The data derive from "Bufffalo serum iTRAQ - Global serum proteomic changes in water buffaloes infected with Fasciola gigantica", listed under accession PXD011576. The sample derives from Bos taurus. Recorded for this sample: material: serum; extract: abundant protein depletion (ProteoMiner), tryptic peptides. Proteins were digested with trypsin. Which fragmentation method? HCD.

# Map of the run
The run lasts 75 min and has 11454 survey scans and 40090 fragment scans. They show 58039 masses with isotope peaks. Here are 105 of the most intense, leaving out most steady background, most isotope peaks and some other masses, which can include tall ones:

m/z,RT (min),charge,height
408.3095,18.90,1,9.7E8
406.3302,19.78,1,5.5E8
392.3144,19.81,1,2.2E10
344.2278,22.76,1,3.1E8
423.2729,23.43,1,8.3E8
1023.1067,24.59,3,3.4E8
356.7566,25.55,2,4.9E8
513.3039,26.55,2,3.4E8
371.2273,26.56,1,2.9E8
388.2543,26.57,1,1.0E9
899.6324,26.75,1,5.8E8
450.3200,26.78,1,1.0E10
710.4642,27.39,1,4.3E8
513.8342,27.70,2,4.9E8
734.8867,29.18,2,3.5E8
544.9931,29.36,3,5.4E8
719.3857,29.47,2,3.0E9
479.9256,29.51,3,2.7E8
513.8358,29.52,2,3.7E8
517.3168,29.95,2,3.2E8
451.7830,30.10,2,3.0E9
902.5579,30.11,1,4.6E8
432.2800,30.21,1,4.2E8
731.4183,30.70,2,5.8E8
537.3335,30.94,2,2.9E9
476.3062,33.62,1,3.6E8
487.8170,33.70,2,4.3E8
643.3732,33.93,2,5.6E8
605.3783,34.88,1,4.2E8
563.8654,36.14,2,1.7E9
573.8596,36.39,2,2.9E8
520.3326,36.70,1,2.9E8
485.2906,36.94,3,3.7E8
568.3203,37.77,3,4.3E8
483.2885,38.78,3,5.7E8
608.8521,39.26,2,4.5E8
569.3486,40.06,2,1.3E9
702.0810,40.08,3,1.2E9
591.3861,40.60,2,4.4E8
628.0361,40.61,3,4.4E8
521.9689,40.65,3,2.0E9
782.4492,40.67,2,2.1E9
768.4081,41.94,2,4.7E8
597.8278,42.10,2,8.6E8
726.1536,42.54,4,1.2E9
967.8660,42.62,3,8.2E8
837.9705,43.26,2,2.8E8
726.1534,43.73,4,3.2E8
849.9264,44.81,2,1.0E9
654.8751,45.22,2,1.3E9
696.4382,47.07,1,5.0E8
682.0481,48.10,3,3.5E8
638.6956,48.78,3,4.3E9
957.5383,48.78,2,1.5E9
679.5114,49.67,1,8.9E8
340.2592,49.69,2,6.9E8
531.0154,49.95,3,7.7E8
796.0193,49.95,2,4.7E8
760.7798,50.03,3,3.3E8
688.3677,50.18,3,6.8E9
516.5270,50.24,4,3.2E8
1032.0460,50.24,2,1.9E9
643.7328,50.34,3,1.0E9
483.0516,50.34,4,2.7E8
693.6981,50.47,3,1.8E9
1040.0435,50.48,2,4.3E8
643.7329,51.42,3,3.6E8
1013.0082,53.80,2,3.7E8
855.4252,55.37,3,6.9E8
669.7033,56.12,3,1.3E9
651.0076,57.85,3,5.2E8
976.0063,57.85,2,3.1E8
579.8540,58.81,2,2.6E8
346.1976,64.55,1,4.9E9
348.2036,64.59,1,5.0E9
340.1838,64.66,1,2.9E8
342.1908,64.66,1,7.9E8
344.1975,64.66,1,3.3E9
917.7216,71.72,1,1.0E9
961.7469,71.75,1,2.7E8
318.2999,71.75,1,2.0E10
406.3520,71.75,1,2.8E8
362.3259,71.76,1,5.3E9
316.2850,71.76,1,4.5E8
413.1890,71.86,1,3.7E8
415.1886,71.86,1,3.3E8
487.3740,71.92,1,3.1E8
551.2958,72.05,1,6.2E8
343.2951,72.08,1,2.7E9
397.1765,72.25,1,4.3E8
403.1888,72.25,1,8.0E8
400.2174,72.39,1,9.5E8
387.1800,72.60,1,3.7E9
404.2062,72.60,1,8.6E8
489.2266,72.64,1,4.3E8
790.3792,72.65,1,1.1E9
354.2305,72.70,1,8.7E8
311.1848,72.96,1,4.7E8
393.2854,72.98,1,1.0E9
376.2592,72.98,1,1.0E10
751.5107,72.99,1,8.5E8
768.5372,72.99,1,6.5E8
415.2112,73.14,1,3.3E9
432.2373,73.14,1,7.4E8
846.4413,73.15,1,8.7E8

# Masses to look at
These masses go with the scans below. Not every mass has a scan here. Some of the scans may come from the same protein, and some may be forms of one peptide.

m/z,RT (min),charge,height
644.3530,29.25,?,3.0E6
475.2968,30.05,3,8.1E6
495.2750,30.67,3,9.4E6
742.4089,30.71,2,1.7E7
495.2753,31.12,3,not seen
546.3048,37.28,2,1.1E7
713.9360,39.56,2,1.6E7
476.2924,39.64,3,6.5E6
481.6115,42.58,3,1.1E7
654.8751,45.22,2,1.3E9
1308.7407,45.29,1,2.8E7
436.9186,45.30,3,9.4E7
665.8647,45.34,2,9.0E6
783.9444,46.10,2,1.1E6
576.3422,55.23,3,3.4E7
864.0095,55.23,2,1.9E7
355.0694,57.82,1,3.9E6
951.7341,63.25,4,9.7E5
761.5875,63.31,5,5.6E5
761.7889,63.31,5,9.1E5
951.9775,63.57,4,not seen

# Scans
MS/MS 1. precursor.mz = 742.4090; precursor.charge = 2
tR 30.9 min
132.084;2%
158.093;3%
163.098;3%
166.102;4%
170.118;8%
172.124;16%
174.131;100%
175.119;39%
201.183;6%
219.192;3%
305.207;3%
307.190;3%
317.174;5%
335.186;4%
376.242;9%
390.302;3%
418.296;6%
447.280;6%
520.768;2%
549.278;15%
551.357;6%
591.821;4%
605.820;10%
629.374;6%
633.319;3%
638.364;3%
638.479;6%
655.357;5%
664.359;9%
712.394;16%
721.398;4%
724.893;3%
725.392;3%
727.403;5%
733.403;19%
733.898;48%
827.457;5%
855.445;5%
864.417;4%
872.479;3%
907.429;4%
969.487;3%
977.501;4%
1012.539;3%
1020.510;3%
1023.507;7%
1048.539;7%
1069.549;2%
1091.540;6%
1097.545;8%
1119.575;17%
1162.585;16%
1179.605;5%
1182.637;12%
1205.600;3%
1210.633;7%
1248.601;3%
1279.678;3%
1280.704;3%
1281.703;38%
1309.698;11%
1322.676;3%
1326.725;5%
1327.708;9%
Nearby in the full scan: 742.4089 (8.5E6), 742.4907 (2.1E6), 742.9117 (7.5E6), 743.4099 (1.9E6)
Explained peaks:
733.898 → parent-NH3++
175.119 → y1
1281.703 → a11
733.403 → parent-H2O++
1182.637 → a10
1309.698 → b11
376.242 → b1
1097.545 → b9
1210.633 → b10
1023.507 → b8-NH3
447.280 → b2
629.374 → y6
1091.540 → y11-NH3
855.445 → b6
907.429 → y9-NH3
158.093 → y1-NH3
1020.510 → y10-NH3
969.487 → b7
1069.549 → a9
Candidate: (itraq8)-AAISGENAGLVR + a sodium ion in place of a proton (+21.982 Da) (site open) (confidence 90%)
Protein: Inter-alpha-trypsin inhibitor heavy chain H1 (ITIH1, Q0VCM5, Bos taurus)

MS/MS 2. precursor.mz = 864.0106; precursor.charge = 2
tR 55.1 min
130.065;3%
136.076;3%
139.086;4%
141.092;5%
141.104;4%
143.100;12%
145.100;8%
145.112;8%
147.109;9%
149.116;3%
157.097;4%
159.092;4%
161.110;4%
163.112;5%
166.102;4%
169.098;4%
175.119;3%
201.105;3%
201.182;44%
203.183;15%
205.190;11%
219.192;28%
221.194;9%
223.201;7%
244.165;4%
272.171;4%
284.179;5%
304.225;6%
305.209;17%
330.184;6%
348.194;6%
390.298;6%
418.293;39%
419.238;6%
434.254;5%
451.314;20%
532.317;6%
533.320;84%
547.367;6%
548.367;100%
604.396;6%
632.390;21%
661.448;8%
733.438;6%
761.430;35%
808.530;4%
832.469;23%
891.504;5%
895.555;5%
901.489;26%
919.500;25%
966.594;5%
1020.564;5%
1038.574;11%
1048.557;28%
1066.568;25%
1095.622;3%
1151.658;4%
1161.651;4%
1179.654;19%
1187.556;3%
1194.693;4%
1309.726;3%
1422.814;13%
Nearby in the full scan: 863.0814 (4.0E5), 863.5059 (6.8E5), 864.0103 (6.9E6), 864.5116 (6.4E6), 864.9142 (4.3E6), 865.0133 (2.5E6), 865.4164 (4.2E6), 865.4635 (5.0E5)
Explained peaks:
548.367 → y2
533.320 → b2
418.293 → b1
761.430 → b4
1048.557 → b7-H2O
901.489 → b6-H2O
919.500 → b6
1066.568 → b7
832.469 → b5
632.390 → b3
451.314 → y1
1179.654 → b8
305.209 → whole tag
1038.574 → a7
661.448 → y3
390.298 → a1
733.438 → a4
604.396 → a3
966.594 → y6
895.555 → y5
891.504 → a6
1194.693 → y8
808.530 → y4
1161.651 → b8-H2O
1151.658 → a8
1309.726 → y9
1095.622 → y7
Candidate: (itraq8)-LDVEASFLPK(itraq8) (confidence 99%)
Protein: Inter-alpha-trypsin inhibitor heavy chain H1 (ITIH1, Q0VCM5, Bos taurus)

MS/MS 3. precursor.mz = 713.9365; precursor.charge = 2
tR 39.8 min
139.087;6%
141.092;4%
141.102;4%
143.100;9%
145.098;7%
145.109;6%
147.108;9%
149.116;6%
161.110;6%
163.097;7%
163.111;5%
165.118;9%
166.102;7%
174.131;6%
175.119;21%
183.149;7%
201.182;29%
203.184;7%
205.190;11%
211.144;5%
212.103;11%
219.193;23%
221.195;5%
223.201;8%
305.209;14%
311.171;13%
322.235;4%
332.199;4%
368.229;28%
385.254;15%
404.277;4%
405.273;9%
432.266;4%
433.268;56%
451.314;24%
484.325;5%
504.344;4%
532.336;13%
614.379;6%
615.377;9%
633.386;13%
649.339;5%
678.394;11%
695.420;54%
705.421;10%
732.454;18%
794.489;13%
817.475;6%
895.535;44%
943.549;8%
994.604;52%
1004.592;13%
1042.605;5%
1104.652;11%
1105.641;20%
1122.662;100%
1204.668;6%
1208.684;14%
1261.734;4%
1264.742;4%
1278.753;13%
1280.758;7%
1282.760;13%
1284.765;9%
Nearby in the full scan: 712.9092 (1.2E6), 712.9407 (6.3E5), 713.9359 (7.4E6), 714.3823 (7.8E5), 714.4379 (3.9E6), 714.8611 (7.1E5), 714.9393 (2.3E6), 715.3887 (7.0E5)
Explained peaks:
433.268 → b1
695.420 → y6
994.604 → y9
895.535 → y8
368.229 → y3-NH3
175.119 → y1
732.454 → b4
385.254 → y3
305.209 → whole tag
311.171 → int(VPN)
794.489 → y7
633.386 → b3
532.336 → b2
212.103 → int(PN)
678.394 → y6-NH3
705.421 → parent-NH3++
615.377 → b3-H2O
405.273 → a1
943.549 → b6
183.149 → int(PI-CO)
1042.605 → b7
211.144 → int(PI)
484.325 → y4
504.344 → a2
Candidate: (itraq8)-QVTVPNVPIR (confidence 99%)
Protein: Adiponectin (ADIPOQ, Q3Y5Z3, Bos taurus)

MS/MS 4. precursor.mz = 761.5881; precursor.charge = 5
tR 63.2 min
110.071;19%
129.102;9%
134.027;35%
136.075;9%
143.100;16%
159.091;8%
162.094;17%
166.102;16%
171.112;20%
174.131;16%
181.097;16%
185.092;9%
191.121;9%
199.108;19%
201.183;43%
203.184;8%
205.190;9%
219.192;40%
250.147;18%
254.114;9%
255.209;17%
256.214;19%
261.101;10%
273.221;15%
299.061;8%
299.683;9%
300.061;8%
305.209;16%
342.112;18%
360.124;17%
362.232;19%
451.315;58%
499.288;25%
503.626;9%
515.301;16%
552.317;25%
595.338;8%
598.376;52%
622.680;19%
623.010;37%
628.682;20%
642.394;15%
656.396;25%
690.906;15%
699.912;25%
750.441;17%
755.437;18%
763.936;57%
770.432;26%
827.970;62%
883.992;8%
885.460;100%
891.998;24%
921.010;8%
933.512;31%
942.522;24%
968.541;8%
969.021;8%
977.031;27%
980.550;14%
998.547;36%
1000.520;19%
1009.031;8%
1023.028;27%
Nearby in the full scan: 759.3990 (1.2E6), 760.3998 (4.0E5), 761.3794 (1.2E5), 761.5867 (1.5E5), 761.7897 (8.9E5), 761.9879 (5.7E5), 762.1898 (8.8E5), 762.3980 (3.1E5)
Explained peaks:
885.460 → y5
827.970 → b12++
451.315 → y1
763.936 → b11++
598.376 → y2
998.547 → y6
933.512 → b14-H2O++
1023.028 → b15++
770.432 → y4
699.912 → b10++
656.396 → b9++
552.317 → b12+++
499.288 → b2
942.522 → b14++
891.998 → b13++
628.682 → b14+++
171.112 → int(PT-CO)
199.108 → int(PT)
362.232 → b1
110.071 → immonium H
342.112 → int(TC[+58.0055]P-H2O)
755.437 → b11-NH3++
250.147 → b2++
360.124 → int(TC[+58.0055]P)
305.209 → whole tag
181.097 → int(PT-H2O)
690.906 → b10-H2O++
980.550 → y6-H2O
299.683 → b3++
Candidate: [+304.2054]-GHVLFRPTVSQQQTC[+58.0055]PTC[+58.0055]STTLLN[+0.9840]GDFK[+304.2054] (confidence 90%)
Protein: Inter-alpha-trypsin inhibitor heavy chain H1 (ITIH1, Q0VCM5, Bos taurus)

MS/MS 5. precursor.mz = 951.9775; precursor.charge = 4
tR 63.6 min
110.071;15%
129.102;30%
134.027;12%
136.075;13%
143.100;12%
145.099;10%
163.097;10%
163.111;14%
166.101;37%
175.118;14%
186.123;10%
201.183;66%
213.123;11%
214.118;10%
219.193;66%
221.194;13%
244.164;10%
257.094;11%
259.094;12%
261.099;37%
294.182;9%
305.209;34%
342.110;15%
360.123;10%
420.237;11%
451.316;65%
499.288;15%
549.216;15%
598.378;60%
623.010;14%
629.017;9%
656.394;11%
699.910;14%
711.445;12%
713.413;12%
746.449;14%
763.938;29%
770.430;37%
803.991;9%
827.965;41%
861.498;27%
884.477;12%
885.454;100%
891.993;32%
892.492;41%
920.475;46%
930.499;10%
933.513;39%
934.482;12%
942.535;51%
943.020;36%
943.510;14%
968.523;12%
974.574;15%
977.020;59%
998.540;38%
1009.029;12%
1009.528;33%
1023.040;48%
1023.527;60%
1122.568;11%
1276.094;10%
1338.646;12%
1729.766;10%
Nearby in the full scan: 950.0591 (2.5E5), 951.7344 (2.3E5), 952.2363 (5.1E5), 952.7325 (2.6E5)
Explained peaks:
885.454 → y5
451.316 → y1
598.378 → y2
942.535 → b14++
1023.040 → b15++
892.492 → b13++ 13C
827.965 → b12++
933.513 → b14-H2O++
998.540 → y6
770.430 → y4
305.209 → whole tag
891.993 → b13++
763.938 → b11++
342.110 → int(TC[+58.0055]P-H2O)
499.288 → b2
110.071 → immonium H
699.910 → b10++
1338.646 → b21-NH3++
713.413 → y3
711.445 → b4
656.394 → b9++
360.123 → int(TC[+58.0055]P)
Candidate: [+304.2054]-GHVLFRPTVSQQQTC[+58.0055]PTC[+58.0055]STTLLN[+0.9840]GDFK[+304.2054] as its M+1 isotope (confidence 90%)
Protein: Inter-alpha-trypsin inhibitor heavy chain H1 (ITIH1, Q0VCM5, Bos taurus)

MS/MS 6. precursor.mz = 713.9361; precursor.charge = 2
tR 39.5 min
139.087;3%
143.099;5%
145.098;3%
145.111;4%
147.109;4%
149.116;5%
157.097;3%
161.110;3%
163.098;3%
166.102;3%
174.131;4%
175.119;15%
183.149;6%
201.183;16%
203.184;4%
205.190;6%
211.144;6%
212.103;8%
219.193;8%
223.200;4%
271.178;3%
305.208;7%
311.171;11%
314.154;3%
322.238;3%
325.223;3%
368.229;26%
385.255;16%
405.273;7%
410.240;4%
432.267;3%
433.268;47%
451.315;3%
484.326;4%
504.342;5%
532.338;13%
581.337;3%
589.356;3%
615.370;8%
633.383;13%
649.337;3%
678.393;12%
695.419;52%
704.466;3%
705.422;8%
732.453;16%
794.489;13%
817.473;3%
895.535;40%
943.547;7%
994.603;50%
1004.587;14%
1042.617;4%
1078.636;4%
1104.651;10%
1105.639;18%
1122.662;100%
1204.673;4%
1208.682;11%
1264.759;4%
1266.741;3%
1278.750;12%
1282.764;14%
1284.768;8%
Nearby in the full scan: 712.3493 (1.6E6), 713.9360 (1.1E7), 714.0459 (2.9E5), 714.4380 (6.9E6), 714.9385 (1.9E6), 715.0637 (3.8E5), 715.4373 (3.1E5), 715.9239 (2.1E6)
The same precursor as scan 3 and at about the same time. Shared peaks include scan 3's b7, y1, y3, y4, y6, y7, y8 and y9.
Explained peaks:
695.419 → y6
994.603 → y9
433.268 → b1
895.535 → y8
368.229 → y3-NH3
385.255 → y3
732.453 → b4
175.119 → y1
794.489 → y7
532.338 → b2
633.383 → b3
678.393 → y6-NH3
311.171 → int(VPN)
615.370 → b3-H2O
212.103 → int(PN)
705.422 → parent-NH3++
405.273 → a1
943.547 → b6
183.149 → int(PI-CO)
211.144 → int(PI)
504.342 → a2
1042.617 → b7
484.326 → y4
410.240 → int(VPNV)
581.337 → y5-NH3
271.178 → y2-NH3
Candidate: (itraq8)-QVTVPNVPIR (confidence 99%)
Protein: Adiponectin (ADIPOQ, Q3Y5Z3, Bos taurus)

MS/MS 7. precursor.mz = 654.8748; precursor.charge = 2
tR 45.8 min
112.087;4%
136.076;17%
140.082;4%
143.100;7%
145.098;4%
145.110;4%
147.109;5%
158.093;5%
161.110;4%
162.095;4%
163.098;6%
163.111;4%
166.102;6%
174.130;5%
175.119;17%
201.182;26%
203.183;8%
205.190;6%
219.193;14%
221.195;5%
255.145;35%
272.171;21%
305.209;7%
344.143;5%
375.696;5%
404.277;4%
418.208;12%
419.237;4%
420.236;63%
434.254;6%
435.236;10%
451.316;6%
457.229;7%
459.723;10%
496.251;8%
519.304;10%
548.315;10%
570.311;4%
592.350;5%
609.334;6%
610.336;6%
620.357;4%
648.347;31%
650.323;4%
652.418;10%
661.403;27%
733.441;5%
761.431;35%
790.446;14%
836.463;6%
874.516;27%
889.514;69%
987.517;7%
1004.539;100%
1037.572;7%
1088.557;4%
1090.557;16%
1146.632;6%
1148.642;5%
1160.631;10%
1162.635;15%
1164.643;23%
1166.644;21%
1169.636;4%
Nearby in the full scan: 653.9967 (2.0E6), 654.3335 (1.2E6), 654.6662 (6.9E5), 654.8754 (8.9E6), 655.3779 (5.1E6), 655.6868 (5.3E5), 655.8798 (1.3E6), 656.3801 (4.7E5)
Explained peaks:
889.514 → y7
420.236 → b1
761.431 → b4
255.145 → y2-NH3
648.347 → b3
874.516 → b5
661.403 → y5
272.171 → y2
136.076 → immonium Y
175.119 → y1
790.446 → y6
418.208 → y3-NH3
519.304 → b2
548.315 → y4
435.236 → y3
1037.572 → b6
158.093 → y1-NH3
733.441 → a4
620.357 → a3
112.087 → immonium R-NH3
Candidate: (itraq8)-DVELLYPR (confidence 99%)
Protein: Inter-alpha-trypsin inhibitor heavy chain H1 (ITIH1, Q0VCM5, Bos taurus)

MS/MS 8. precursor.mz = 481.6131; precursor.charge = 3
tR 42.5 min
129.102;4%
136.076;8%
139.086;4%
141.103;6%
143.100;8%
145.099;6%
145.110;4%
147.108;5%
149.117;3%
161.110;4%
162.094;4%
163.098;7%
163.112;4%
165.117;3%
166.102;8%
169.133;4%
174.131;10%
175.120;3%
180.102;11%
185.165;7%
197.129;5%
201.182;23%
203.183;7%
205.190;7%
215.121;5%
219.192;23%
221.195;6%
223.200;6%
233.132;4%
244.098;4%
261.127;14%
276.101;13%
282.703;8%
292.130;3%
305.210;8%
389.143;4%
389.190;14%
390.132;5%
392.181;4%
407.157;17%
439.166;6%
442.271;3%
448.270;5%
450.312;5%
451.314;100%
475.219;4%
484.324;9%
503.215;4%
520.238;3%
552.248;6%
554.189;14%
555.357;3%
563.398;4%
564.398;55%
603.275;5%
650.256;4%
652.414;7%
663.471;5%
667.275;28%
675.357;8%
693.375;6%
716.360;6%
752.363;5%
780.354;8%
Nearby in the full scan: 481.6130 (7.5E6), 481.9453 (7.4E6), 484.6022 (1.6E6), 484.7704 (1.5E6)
Explained peaks:
451.314 → y1
564.398 → y2
667.275 → b5
407.157 → int(QYD)
554.189 → int(M(ox)QYD)
389.190 → b3
261.127 → b2
276.101 → int(M(ox)Q)
282.703 → y2++
136.076 → immonium Y
305.210 → whole tag
780.354 → b6
716.360 → b6-CH4SO
439.166 → int(M(ox)QY)
552.248 → b4
603.275 → b5-CH4SO
663.471 → y3
752.363 → a6
197.129 → b2-CH4SO
650.256 → b5-NH3
392.181 → int(YDI)
233.132 → a2
520.238 → int(QYDI)
292.130 → int(QY)
Candidate: LM(ox)QYDIVIK(itraq8) (confidence 99%)
Protein: Inter-alpha-trypsin inhibitor heavy chain H1 (ITIH1, Q0VCM5, Bos taurus)

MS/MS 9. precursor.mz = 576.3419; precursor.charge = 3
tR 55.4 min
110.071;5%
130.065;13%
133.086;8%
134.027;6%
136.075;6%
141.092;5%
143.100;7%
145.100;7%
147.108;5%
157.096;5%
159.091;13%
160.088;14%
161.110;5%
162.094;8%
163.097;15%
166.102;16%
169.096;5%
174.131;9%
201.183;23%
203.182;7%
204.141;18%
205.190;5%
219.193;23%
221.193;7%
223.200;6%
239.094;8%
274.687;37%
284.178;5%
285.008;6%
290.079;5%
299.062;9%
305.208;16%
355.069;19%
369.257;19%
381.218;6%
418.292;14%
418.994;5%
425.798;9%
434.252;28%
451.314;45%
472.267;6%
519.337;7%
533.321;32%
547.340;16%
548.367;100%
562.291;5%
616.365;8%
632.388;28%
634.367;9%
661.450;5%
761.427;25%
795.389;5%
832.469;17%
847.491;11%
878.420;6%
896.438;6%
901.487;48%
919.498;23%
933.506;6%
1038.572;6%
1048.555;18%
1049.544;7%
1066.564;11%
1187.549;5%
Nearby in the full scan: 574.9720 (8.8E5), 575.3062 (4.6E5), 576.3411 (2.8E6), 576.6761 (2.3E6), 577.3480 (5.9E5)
The same neutral mass as scan 2, in a different charge state and at about the same time. Recurring here: that scan's b3, b4, b5, b6, b7, y1, y2 and y3.
Explained peaks:
548.367 → y2
901.487 → b6-H2O
451.314 → y1
274.687 → y2++
533.321 → b2
632.388 → b3
761.427 → b4
919.498 → b6
1048.555 → b7-H2O
832.469 → b5
305.208 → whole tag
418.292 → b1
1066.564 → b7
1038.572 → a7
661.450 → y3
Candidate: (itraq8)-LDVEASFLPK(itraq8) (confidence 99%)
Protein: Inter-alpha-trypsin inhibitor heavy chain H1 (ITIH1, Q0VCM5, Bos taurus)

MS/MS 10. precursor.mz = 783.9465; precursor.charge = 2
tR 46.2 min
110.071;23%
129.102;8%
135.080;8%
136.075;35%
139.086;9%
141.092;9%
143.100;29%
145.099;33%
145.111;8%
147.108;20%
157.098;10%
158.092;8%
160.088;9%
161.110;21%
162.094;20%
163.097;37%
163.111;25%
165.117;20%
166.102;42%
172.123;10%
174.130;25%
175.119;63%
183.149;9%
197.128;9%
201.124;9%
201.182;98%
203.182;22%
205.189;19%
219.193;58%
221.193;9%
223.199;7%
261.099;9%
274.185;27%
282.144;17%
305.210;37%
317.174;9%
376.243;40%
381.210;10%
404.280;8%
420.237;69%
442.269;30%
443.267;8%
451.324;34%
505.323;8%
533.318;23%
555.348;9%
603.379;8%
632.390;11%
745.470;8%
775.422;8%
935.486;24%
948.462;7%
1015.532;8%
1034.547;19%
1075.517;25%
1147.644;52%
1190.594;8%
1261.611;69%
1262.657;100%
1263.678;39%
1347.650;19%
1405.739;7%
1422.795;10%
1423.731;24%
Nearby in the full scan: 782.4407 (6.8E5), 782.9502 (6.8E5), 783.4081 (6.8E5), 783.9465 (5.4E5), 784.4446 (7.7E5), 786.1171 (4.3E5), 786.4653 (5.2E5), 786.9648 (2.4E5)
Explained peaks:
1262.657 → b8-NH3
420.237 → b1
175.119 → y1
1147.644 → y9
305.210 → whole tag
136.075 → immonium Y
935.486 → y7
533.318 → b2
1034.547 → y8
632.390 → b3
775.422 → parent-NH3++
158.092 → y1-NH3
505.323 → a2
745.470 → b4
Candidate: (itraq8)-DLVIQNEYLR (confidence 45%)
Protein: Lysosomal alpha-mannosidase (MAN2B1, Q29451, Bos taurus), if the peptide is right

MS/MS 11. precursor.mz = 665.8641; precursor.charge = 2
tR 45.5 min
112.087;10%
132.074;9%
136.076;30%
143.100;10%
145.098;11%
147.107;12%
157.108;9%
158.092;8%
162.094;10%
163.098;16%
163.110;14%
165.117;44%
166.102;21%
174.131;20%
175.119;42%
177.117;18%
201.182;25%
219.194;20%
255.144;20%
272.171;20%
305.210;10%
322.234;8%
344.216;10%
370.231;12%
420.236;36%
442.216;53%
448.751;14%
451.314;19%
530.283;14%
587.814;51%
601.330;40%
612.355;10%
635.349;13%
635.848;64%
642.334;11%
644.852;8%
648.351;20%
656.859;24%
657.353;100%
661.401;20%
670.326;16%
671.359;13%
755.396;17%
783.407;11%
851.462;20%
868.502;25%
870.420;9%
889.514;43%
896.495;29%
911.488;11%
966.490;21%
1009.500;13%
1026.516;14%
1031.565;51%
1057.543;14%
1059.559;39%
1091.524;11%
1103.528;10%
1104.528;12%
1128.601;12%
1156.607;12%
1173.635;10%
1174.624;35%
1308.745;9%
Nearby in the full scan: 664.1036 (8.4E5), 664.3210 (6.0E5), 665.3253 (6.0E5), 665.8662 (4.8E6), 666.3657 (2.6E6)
Compared with scan 7, the neutral mass is about 21.98 Da heavier. Shared peaks include scan 7's b1, y1, y2 and y5. Moved by the same mass: that scan's b3 to 670.326, b4 to 783.407, b5 to 896.495, b6 to 1059.559, y7 to 911.488.
Explained peaks:
657.353 → parent-NH3++
1031.565 → a6
175.119 → y1
1059.559 → b6
420.236 → b1
136.076 → immonium Y
896.495 → b5
868.502 → a5
656.859 → parent-H2O++
272.171 → y2
255.144 → y2-NH3
661.401 → y5
670.326 → b3
1156.607 → b7
642.334 → a3
783.407 → b4
911.488 → y7
305.210 → whole tag
112.087 → immonium R-NH3
157.108 → y1-H2O
158.092 → y1-NH3
Candidate: (itraq8)-DVELLYPR, carrying a sodium ion in place of a proton (+21.982 Da) at an undetermined site (confidence 90%)
Protein: Inter-alpha-trypsin inhibitor heavy chain H1 (ITIH1, Q0VCM5, Bos taurus)

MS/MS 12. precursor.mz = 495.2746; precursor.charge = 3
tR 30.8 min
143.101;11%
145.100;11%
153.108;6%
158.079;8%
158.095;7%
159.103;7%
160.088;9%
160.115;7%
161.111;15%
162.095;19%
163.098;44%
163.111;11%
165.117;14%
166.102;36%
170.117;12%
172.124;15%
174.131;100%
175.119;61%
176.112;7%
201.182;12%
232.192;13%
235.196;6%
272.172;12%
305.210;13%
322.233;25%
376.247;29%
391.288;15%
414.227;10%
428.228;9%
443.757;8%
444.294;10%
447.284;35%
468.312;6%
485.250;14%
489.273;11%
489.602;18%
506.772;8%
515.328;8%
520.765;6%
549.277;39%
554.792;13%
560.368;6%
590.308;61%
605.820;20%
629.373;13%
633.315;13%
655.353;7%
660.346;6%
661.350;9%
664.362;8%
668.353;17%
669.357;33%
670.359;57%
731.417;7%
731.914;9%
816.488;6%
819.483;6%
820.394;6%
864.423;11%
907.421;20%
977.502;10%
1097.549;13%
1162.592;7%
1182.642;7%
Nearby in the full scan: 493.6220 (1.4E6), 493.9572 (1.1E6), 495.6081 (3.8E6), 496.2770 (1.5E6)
The same neutral mass as scan 1, in a different charge state and at about the same time. Recurring here: scan 1's b1, b2, b9, y1 and y6.
Explained peaks:
175.119 → y1
447.284 → b2
376.247 → b1
907.421 → y9-NH3
489.602 → parent-NH3+++
629.373 → y6
554.792 → y11++
305.210 → whole tag
1097.549 → b9
489.273 → parent-H2O+++
444.294 → y4
515.328 → y5
158.095 → y1-NH3
560.368 → b3
820.394 → y8-NH3
Candidate: (itraq8)-AAISGENAGLVR, carrying a sodium ion in place of a proton (+21.982 Da) at an undetermined site (confidence 90%)
Protein: Inter-alpha-trypsin inhibitor heavy chain H1 (ITIH1, Q0VCM5, Bos taurus)

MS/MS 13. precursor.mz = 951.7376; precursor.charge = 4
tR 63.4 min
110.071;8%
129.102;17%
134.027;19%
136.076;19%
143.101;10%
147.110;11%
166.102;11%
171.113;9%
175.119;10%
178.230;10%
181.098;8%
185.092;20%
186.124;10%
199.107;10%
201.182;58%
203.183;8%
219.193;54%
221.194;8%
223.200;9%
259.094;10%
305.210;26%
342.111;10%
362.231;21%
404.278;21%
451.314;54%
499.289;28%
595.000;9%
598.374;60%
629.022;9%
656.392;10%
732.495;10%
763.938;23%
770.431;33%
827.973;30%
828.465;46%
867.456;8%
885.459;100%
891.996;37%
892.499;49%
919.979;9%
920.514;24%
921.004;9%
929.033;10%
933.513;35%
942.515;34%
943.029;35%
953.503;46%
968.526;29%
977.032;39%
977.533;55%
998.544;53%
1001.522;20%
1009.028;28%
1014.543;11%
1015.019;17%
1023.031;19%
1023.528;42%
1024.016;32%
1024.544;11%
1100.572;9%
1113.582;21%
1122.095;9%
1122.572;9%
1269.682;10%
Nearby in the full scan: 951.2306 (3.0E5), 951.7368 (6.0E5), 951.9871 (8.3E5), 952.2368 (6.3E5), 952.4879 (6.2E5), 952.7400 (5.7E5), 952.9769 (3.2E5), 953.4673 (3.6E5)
Same neutral mass as scan 4, at another charge and at about the same time. The peaks in common include that scan's b12++, b13++, b14++, b15++, y1, y4, y5 and y6.
Explained peaks:
885.459 → y5
451.314 → y1
998.544 → y6
892.499 → b13++ 13C
1023.528 → b15++ 13C
891.996 → b13++
933.513 → b14-H2O++
942.515 → b14++
770.431 → y4
827.973 → b12++
499.289 → b2
305.210 → whole tag
763.938 → b11++
362.231 → b1
1113.582 → b17-NH3++
1023.031 → b15++
656.392 → b9++
1122.095 → b17++
595.000 → b13+++
110.071 → immonium H
867.456 → y5-H2O
Candidate: [+304.2054]-GHVLFRPTVSQQQTC[+58.0055]PTC[+58.0055]STTLLN[+0.9840]GDFK[+304.2054] (confidence 90%)
Protein: Inter-alpha-trypsin inhibitor heavy chain H1 (ITIH1, Q0VCM5, Bos taurus)

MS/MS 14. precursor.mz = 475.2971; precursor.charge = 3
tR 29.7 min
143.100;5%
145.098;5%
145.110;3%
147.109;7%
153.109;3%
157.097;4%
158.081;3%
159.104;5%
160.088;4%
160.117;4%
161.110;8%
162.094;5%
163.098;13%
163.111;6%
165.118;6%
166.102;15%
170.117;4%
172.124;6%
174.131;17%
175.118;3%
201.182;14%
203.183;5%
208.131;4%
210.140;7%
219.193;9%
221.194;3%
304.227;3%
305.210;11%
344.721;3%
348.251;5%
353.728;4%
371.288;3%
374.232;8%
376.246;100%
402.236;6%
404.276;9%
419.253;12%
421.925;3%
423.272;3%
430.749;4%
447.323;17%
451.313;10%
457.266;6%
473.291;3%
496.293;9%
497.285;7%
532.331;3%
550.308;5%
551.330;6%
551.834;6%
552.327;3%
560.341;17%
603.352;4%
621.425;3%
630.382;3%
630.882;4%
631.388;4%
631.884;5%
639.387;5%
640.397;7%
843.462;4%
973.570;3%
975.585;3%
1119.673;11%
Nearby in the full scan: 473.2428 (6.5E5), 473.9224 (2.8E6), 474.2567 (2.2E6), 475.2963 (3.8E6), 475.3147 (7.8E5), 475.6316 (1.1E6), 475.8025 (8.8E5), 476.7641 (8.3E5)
Explained peaks:
419.253 → b1
305.210 → whole tag
451.313 → y1
402.236 → b4++
430.749 → b5++
843.462 → b5-NH3
621.425 → y3
973.570 → b6
344.721 → b3++
Candidate: (itraq8)-NVR(me)DGIK(itraq8) (confidence 30%); (itraq8)-NVRD(me)GIK(itraq8) (confidence 10%)
Same sequence; the site is what is uncertain.
Protein: Inter-alpha-trypsin inhibitor heavy chain H1 (ITIH1, Q0VCM5, Bos taurus), if the peptide is right

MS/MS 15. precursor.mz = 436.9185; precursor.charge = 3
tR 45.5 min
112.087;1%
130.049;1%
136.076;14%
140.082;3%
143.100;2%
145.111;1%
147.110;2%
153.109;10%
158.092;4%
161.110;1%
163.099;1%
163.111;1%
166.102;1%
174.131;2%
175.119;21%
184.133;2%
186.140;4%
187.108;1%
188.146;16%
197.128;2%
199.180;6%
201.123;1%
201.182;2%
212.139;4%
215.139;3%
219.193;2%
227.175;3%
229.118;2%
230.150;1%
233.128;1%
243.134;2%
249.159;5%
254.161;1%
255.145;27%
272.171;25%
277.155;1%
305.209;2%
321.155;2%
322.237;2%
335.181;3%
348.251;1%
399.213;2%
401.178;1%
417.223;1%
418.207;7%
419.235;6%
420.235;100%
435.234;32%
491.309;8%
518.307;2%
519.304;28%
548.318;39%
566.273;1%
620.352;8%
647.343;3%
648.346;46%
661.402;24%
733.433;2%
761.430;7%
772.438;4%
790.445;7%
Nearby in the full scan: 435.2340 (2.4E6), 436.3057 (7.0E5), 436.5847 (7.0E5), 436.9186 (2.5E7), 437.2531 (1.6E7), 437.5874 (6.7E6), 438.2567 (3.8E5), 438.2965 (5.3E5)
Same neutral mass as scan 7, at another charge and at about the same time. The peaks in common include that scan's b3, b4, y1, y2, y3, y4, y5 and y6.
Explained peaks:
420.235 → b1
648.346 → b3
548.318 → y4
435.234 → y3
519.304 → b2
255.145 → y2-NH3
272.171 → y2
661.402 → y5
175.119 → y1
136.076 → immonium Y
620.352 → a3
491.309 → a2
761.430 → b4
790.445 → y6
418.207 → y3-NH3
199.180 → int(LL-CO)
249.159 → int(LY-CO)
772.438 → y6-H2O
158.092 → y1-NH3
215.139 → int(EL-CO)
227.175 → int(LL)
733.433 → a4
243.134 → int(EL)
229.118 → int(VE)
254.161 → y2-H2O
417.223 → y3-H2O
277.155 → int(LY)
112.087 → immonium R-NH3
201.123 → int(VE-CO)
Candidate: (itraq8)-DVELLYPR (confidence 99%)
Protein: Inter-alpha-trypsin inhibitor heavy chain H1 (ITIH1, Q0VCM5, Bos taurus)

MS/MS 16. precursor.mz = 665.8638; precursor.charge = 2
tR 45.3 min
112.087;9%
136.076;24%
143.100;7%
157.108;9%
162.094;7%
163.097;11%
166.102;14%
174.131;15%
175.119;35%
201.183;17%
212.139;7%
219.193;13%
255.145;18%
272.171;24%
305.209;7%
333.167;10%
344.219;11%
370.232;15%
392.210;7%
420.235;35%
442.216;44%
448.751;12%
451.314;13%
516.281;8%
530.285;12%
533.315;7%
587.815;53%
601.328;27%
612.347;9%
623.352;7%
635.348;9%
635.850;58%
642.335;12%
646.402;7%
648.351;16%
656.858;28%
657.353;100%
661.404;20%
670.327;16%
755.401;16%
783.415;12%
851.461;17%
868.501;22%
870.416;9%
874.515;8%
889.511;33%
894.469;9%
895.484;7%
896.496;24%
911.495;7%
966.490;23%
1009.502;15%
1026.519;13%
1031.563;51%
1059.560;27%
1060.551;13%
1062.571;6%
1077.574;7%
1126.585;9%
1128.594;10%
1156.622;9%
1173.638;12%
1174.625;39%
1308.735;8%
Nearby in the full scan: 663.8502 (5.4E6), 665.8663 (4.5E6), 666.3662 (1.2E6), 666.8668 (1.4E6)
The same precursor as scan 11 and at about the same time. A modification may sit on another residue here, which would move the fragments between the two sites. Shared peaks include that scan's b3, b4, b5, b6, b7, y1, y2 and y5.
Explained peaks:
657.353 → parent-NH3++
1031.563 → a6
442.216 → b1
175.119 → y1
889.511 → y7
656.858 → parent-H2O++
1059.560 → b6
896.496 → b5
136.076 → immonium Y
272.171 → y2
868.501 → a5
661.404 → y5
255.145 → y2-NH3
670.327 → b3
642.335 → a3
783.415 → b4
112.087 → immonium R-NH3
1156.622 → b7
157.108 → y1-H2O
Candidate: (itraq8)-DVELLYPR plus a sodium ion in place of a proton (+21.982 Da), site not determined (confidence 90%)
Protein: Inter-alpha-trypsin inhibitor heavy chain H1 (ITIH1, Q0VCM5, Bos taurus)

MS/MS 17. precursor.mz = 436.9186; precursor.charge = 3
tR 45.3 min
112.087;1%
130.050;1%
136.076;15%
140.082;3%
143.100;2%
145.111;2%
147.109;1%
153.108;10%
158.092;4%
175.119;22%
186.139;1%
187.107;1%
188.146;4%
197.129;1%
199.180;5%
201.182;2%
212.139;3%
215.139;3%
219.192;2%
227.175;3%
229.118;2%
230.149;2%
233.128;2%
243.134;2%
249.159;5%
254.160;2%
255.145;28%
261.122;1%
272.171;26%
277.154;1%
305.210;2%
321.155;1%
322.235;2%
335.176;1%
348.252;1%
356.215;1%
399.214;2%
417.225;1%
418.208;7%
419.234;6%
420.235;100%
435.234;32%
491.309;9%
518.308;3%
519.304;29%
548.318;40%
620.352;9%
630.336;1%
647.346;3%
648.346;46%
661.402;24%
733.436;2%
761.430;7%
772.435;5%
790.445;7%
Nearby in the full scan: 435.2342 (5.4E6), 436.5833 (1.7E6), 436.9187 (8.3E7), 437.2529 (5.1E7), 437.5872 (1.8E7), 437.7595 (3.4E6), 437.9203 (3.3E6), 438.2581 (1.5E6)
Same precursor as scan 15 and at about the same time. Shared peaks include scan 15's b3, b4, y1, y2, y3, y4, y5 and y6.
Explained peaks:
420.235 → b1
648.346 → b3
548.318 → y4
435.234 → y3
519.304 → b2
255.145 → y2-NH3
272.171 → y2
661.402 → y5
175.119 → y1
136.076 → immonium Y
491.309 → a2
620.352 → a3
761.430 → b4
418.208 → y3-NH3
790.445 → y6
249.159 → int(LY-CO)
199.180 → int(LL-CO)
772.435 → y6-H2O
158.092 → y1-NH3
227.175 → int(LL)
215.139 → int(EL-CO)
243.134 → int(EL)
733.436 → a4
229.118 → int(VE)
305.210 → whole tag
233.128 → int(YP-CO)
254.160 → y2-H2O
277.154 → int(LY)
112.087 → immonium R-NH3
630.336 → b3-H2O
261.122 → int(YP)
417.225 → y3-H2O
356.215 → int(ELL)
Candidate: (itraq8)-DVELLYPR (confidence 99%)
Protein: Inter-alpha-trypsin inhibitor heavy chain H1 (ITIH1, Q0VCM5, Bos taurus)

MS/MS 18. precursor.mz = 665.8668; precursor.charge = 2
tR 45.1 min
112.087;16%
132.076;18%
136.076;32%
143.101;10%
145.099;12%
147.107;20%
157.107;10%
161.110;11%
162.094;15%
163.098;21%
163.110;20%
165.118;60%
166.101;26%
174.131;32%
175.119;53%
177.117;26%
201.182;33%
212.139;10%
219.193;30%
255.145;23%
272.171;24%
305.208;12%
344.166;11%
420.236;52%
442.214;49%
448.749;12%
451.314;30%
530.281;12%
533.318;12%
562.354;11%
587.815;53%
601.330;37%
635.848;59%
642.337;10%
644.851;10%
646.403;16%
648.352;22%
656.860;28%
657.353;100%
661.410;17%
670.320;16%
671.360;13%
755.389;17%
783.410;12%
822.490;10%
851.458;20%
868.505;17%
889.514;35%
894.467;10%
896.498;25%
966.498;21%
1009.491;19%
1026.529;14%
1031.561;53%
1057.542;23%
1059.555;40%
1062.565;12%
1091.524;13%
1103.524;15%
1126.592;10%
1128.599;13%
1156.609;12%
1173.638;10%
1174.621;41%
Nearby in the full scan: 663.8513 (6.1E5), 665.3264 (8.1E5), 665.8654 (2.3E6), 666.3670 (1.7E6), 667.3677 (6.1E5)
The same precursor as scan 11 and at about the same time. A modification may sit on another residue here, which would move the fragments between the two sites. Shared peaks include that scan's b3, b4, b5, b6, b7, y1, y2 and y5.
Explained peaks:
657.353 → parent-NH3++
1031.561 → a6
175.119 → y1
442.214 → b1
1059.555 → b6
889.514 → y7
136.076 → immonium Y
656.860 → parent-H2O++
896.498 → b5
272.171 → y2
255.145 → y2-NH3
868.505 → a5
661.410 → y5
670.320 → b3
112.087 → immonium R-NH3
783.410 → b4
1156.609 → b7
642.337 → a3
157.107 → y1-H2O
Candidate: (itraq8)-DVELLYPR with a sodium ion in place of a proton (+21.982 Da) (unlocalised) (confidence 90%)
Protein: Inter-alpha-trypsin inhibitor heavy chain H1 (ITIH1, Q0VCM5, Bos taurus)

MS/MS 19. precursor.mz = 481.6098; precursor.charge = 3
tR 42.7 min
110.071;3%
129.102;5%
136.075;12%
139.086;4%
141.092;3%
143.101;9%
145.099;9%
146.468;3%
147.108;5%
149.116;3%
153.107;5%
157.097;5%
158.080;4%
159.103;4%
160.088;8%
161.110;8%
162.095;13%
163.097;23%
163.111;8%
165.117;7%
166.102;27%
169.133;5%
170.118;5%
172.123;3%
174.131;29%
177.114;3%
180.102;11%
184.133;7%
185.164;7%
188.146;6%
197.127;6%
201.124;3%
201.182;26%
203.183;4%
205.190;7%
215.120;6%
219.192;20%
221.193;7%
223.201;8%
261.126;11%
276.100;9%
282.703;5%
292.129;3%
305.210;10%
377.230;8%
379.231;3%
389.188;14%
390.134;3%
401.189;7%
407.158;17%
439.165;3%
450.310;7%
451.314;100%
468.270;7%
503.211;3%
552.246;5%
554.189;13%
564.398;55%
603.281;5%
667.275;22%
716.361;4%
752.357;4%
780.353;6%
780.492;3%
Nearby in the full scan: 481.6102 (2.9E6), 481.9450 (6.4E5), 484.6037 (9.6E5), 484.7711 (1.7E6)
Same precursor as scan 8 and at about the same time. The peaks in common include scan 8's b2, b3, b4, b5, b6, y1, y2 and y2++.
Explained peaks:
451.314 → y1
564.398 → y2
667.275 → b5
389.188 → b3
554.189 → int(M(ox)QYD)
136.075 → immonium Y
261.126 → b2
305.210 → whole tag
197.127 → b2-CH4SO
780.353 → b6
282.703 → y2++
552.246 → b4
716.361 → b6-CH4SO
752.357 → a6
439.165 → int(M(ox)QY)
Candidate: LM(ox)QYDIVIK(itraq8) (confidence 99%)
Protein: Inter-alpha-trypsin inhibitor heavy chain H1 (ITIH1, Q0VCM5, Bos taurus)

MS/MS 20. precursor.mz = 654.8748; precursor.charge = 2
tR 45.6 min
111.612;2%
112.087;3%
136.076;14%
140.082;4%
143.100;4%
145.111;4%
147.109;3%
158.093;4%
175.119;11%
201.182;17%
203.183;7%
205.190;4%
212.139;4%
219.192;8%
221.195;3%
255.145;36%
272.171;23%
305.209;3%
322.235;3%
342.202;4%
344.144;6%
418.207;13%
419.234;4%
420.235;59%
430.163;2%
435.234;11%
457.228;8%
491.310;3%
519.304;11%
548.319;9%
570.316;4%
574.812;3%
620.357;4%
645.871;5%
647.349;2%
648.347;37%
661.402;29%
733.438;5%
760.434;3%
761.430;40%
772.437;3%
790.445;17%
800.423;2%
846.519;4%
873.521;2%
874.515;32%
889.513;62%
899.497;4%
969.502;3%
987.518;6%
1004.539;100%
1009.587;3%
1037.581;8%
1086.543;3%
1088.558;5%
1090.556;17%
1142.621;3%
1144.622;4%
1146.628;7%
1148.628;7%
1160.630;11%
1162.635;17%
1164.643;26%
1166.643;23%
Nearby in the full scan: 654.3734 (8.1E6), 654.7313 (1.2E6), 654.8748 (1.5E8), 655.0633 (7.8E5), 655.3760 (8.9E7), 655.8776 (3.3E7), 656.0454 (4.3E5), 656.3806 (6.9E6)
The same precursor as scan 7 and at about the same time. The peaks in common include that scan's b6, y1, y2, y3, y4, y5, y6 and y7.
Explained peaks:
889.513 → y7
420.235 → b1
761.430 → b4
648.347 → b3
255.145 → y2-NH3
874.515 → b5
661.402 → y5
272.171 → y2
790.445 → y6
136.076 → immonium Y
418.207 → y3-NH3
519.304 → b2
435.234 → y3
175.119 → y1
548.319 → y4
1037.581 → b6
645.871 → parent-H2O++
733.438 → a4
846.519 → a5
342.202 → int(VEL)
620.357 → a3
158.093 → y1-NH3
1009.587 → a6
112.087 → immonium R-NH3
491.310 → a2
305.209 → whole tag
772.437 → y6-H2O
Candidate: (itraq8)-DVELLYPR (confidence 99%)
Protein: Inter-alpha-trypsin inhibitor heavy chain H1 (ITIH1, Q0VCM5, Bos taurus)

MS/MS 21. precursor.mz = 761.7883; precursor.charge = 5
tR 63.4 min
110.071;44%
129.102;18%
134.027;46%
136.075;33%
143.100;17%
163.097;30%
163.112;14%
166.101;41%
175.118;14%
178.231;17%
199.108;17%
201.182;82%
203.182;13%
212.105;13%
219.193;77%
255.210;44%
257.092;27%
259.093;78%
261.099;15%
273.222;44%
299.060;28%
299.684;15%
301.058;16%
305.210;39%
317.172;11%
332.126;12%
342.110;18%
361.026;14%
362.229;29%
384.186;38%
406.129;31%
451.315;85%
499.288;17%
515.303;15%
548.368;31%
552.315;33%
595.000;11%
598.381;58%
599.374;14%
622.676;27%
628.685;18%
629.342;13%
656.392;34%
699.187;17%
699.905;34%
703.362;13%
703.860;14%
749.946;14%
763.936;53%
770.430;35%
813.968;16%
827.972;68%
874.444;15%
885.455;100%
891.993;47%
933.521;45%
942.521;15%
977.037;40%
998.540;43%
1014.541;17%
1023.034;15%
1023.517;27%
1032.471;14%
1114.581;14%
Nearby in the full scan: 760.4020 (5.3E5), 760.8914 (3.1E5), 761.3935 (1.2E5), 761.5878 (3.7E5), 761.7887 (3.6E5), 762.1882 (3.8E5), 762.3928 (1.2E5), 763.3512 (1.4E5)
Explained peaks:
885.455 → y5
451.315 → y1
827.972 → b12++
598.381 → y2
763.936 → b11++
891.993 → b13++
933.521 → b14-H2O++
110.071 → immonium H
998.540 → y6
305.210 → whole tag
770.430 → y4
699.905 → b10++
656.392 → b9++
552.315 → b12+++
362.229 → b1
628.685 → b14+++
499.288 → b2
199.108 → int(PT)
1023.034 → b15++
299.684 → b3++
942.521 → b14++
595.000 → b13+++
Candidate: [+304.2054]-GHVLFRPTVSQQQTC[+58.0055]PTC[+58.0055]STTLLN[+0.9840]GDFK[+304.2054] as its M+1 isotope (confidence 90%)
Protein: Inter-alpha-trypsin inhibitor heavy chain H1 (ITIH1, Q0VCM5, Bos taurus)

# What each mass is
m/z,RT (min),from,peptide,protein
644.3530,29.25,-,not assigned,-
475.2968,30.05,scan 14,(itraq8)-NVR(me)DGIK(itraq8) (only a guess),"ITIH1, if the peptide is right"
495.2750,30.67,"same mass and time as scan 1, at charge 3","(itraq8)-AAISGENAGLVR and a sodium ion in place of a proton (+21.982 Da), position not fixed by the fragments",ITIH1
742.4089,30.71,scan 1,(itraq8)-AAISGENAGLVR with a sodium ion in place of a proton (+21.982 Da) (unlocalised),ITIH1
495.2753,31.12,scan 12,(itraq8)-AAISGENAGLVR with a sodium ion in place of a proton (+21.982 Da) (unlocalised),ITIH1
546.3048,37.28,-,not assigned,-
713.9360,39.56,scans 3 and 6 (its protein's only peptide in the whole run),(itraq8)-QVTVPNVPIR,ADIPOQ (rests on one peptide)
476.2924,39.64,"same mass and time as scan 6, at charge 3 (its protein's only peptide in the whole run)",(itraq8)-QVTVPNVPIR,ADIPOQ (rests on one peptide)
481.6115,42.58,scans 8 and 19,LM(ox)QYDIVIK(itraq8),ITIH1
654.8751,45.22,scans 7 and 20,(itraq8)-DVELLYPR,ITIH1
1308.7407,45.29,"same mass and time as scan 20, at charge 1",(itraq8)-DVELLYPR,ITIH1
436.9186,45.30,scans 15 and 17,(itraq8)-DVELLYPR,ITIH1
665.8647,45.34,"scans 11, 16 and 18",(itraq8)-DVELLYPR + a sodium ion in place of a proton (+21.982 Da) (site open),ITIH1
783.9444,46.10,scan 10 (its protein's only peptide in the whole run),(itraq8)-DLVIQNEYLR (only a guess),"MAN2B1, if the peptide is right (rests on one peptide)"
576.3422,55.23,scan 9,(itraq8)-LDVEASFLPK(itraq8),ITIH1
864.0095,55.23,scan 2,(itraq8)-LDVEASFLPK(itraq8),ITIH1
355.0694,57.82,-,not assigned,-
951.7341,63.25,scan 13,[+304.2054]-GHVLFRPTVSQQQTC[+58.0055]PTC[+58.0055]STTLLN[+0.9840]GDFK[+304.2054],ITIH1
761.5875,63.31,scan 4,[+304.2054]-GHVLFRPTVSQQQTC[+58.0055]PTC[+58.0055]STTLLN[+0.9840]GDFK[+304.2054],ITIH1
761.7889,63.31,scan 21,[+304.2054]-GHVLFRPTVSQQQTC[+58.0055]PTC[+58.0055]STTLLN[+0.9840]GDFK[+304.2054] as its M+1 isotope,ITIH1
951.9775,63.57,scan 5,[+304.2054]-GHVLFRPTVSQQQTC[+58.0055]PTC[+58.0055]STTLLN[+0.9840]GDFK[+304.2054] as its M+1 isotope,ITIH1

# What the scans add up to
- Scans 1, 2, 4, 5, 7, 8, 9, 11, 12, 13, 15, 16, 17, 18, 19, 20 and 21: 5 peptides of Inter-alpha-trypsin inhibitor heavy chain H1 (ITIH1, Q0VCM5, Bos taurus). These scans cover residues 121-132, 167-175, 200-209, 225-252 and 477-484 of its 906 residues. Scan 14 may belong here too.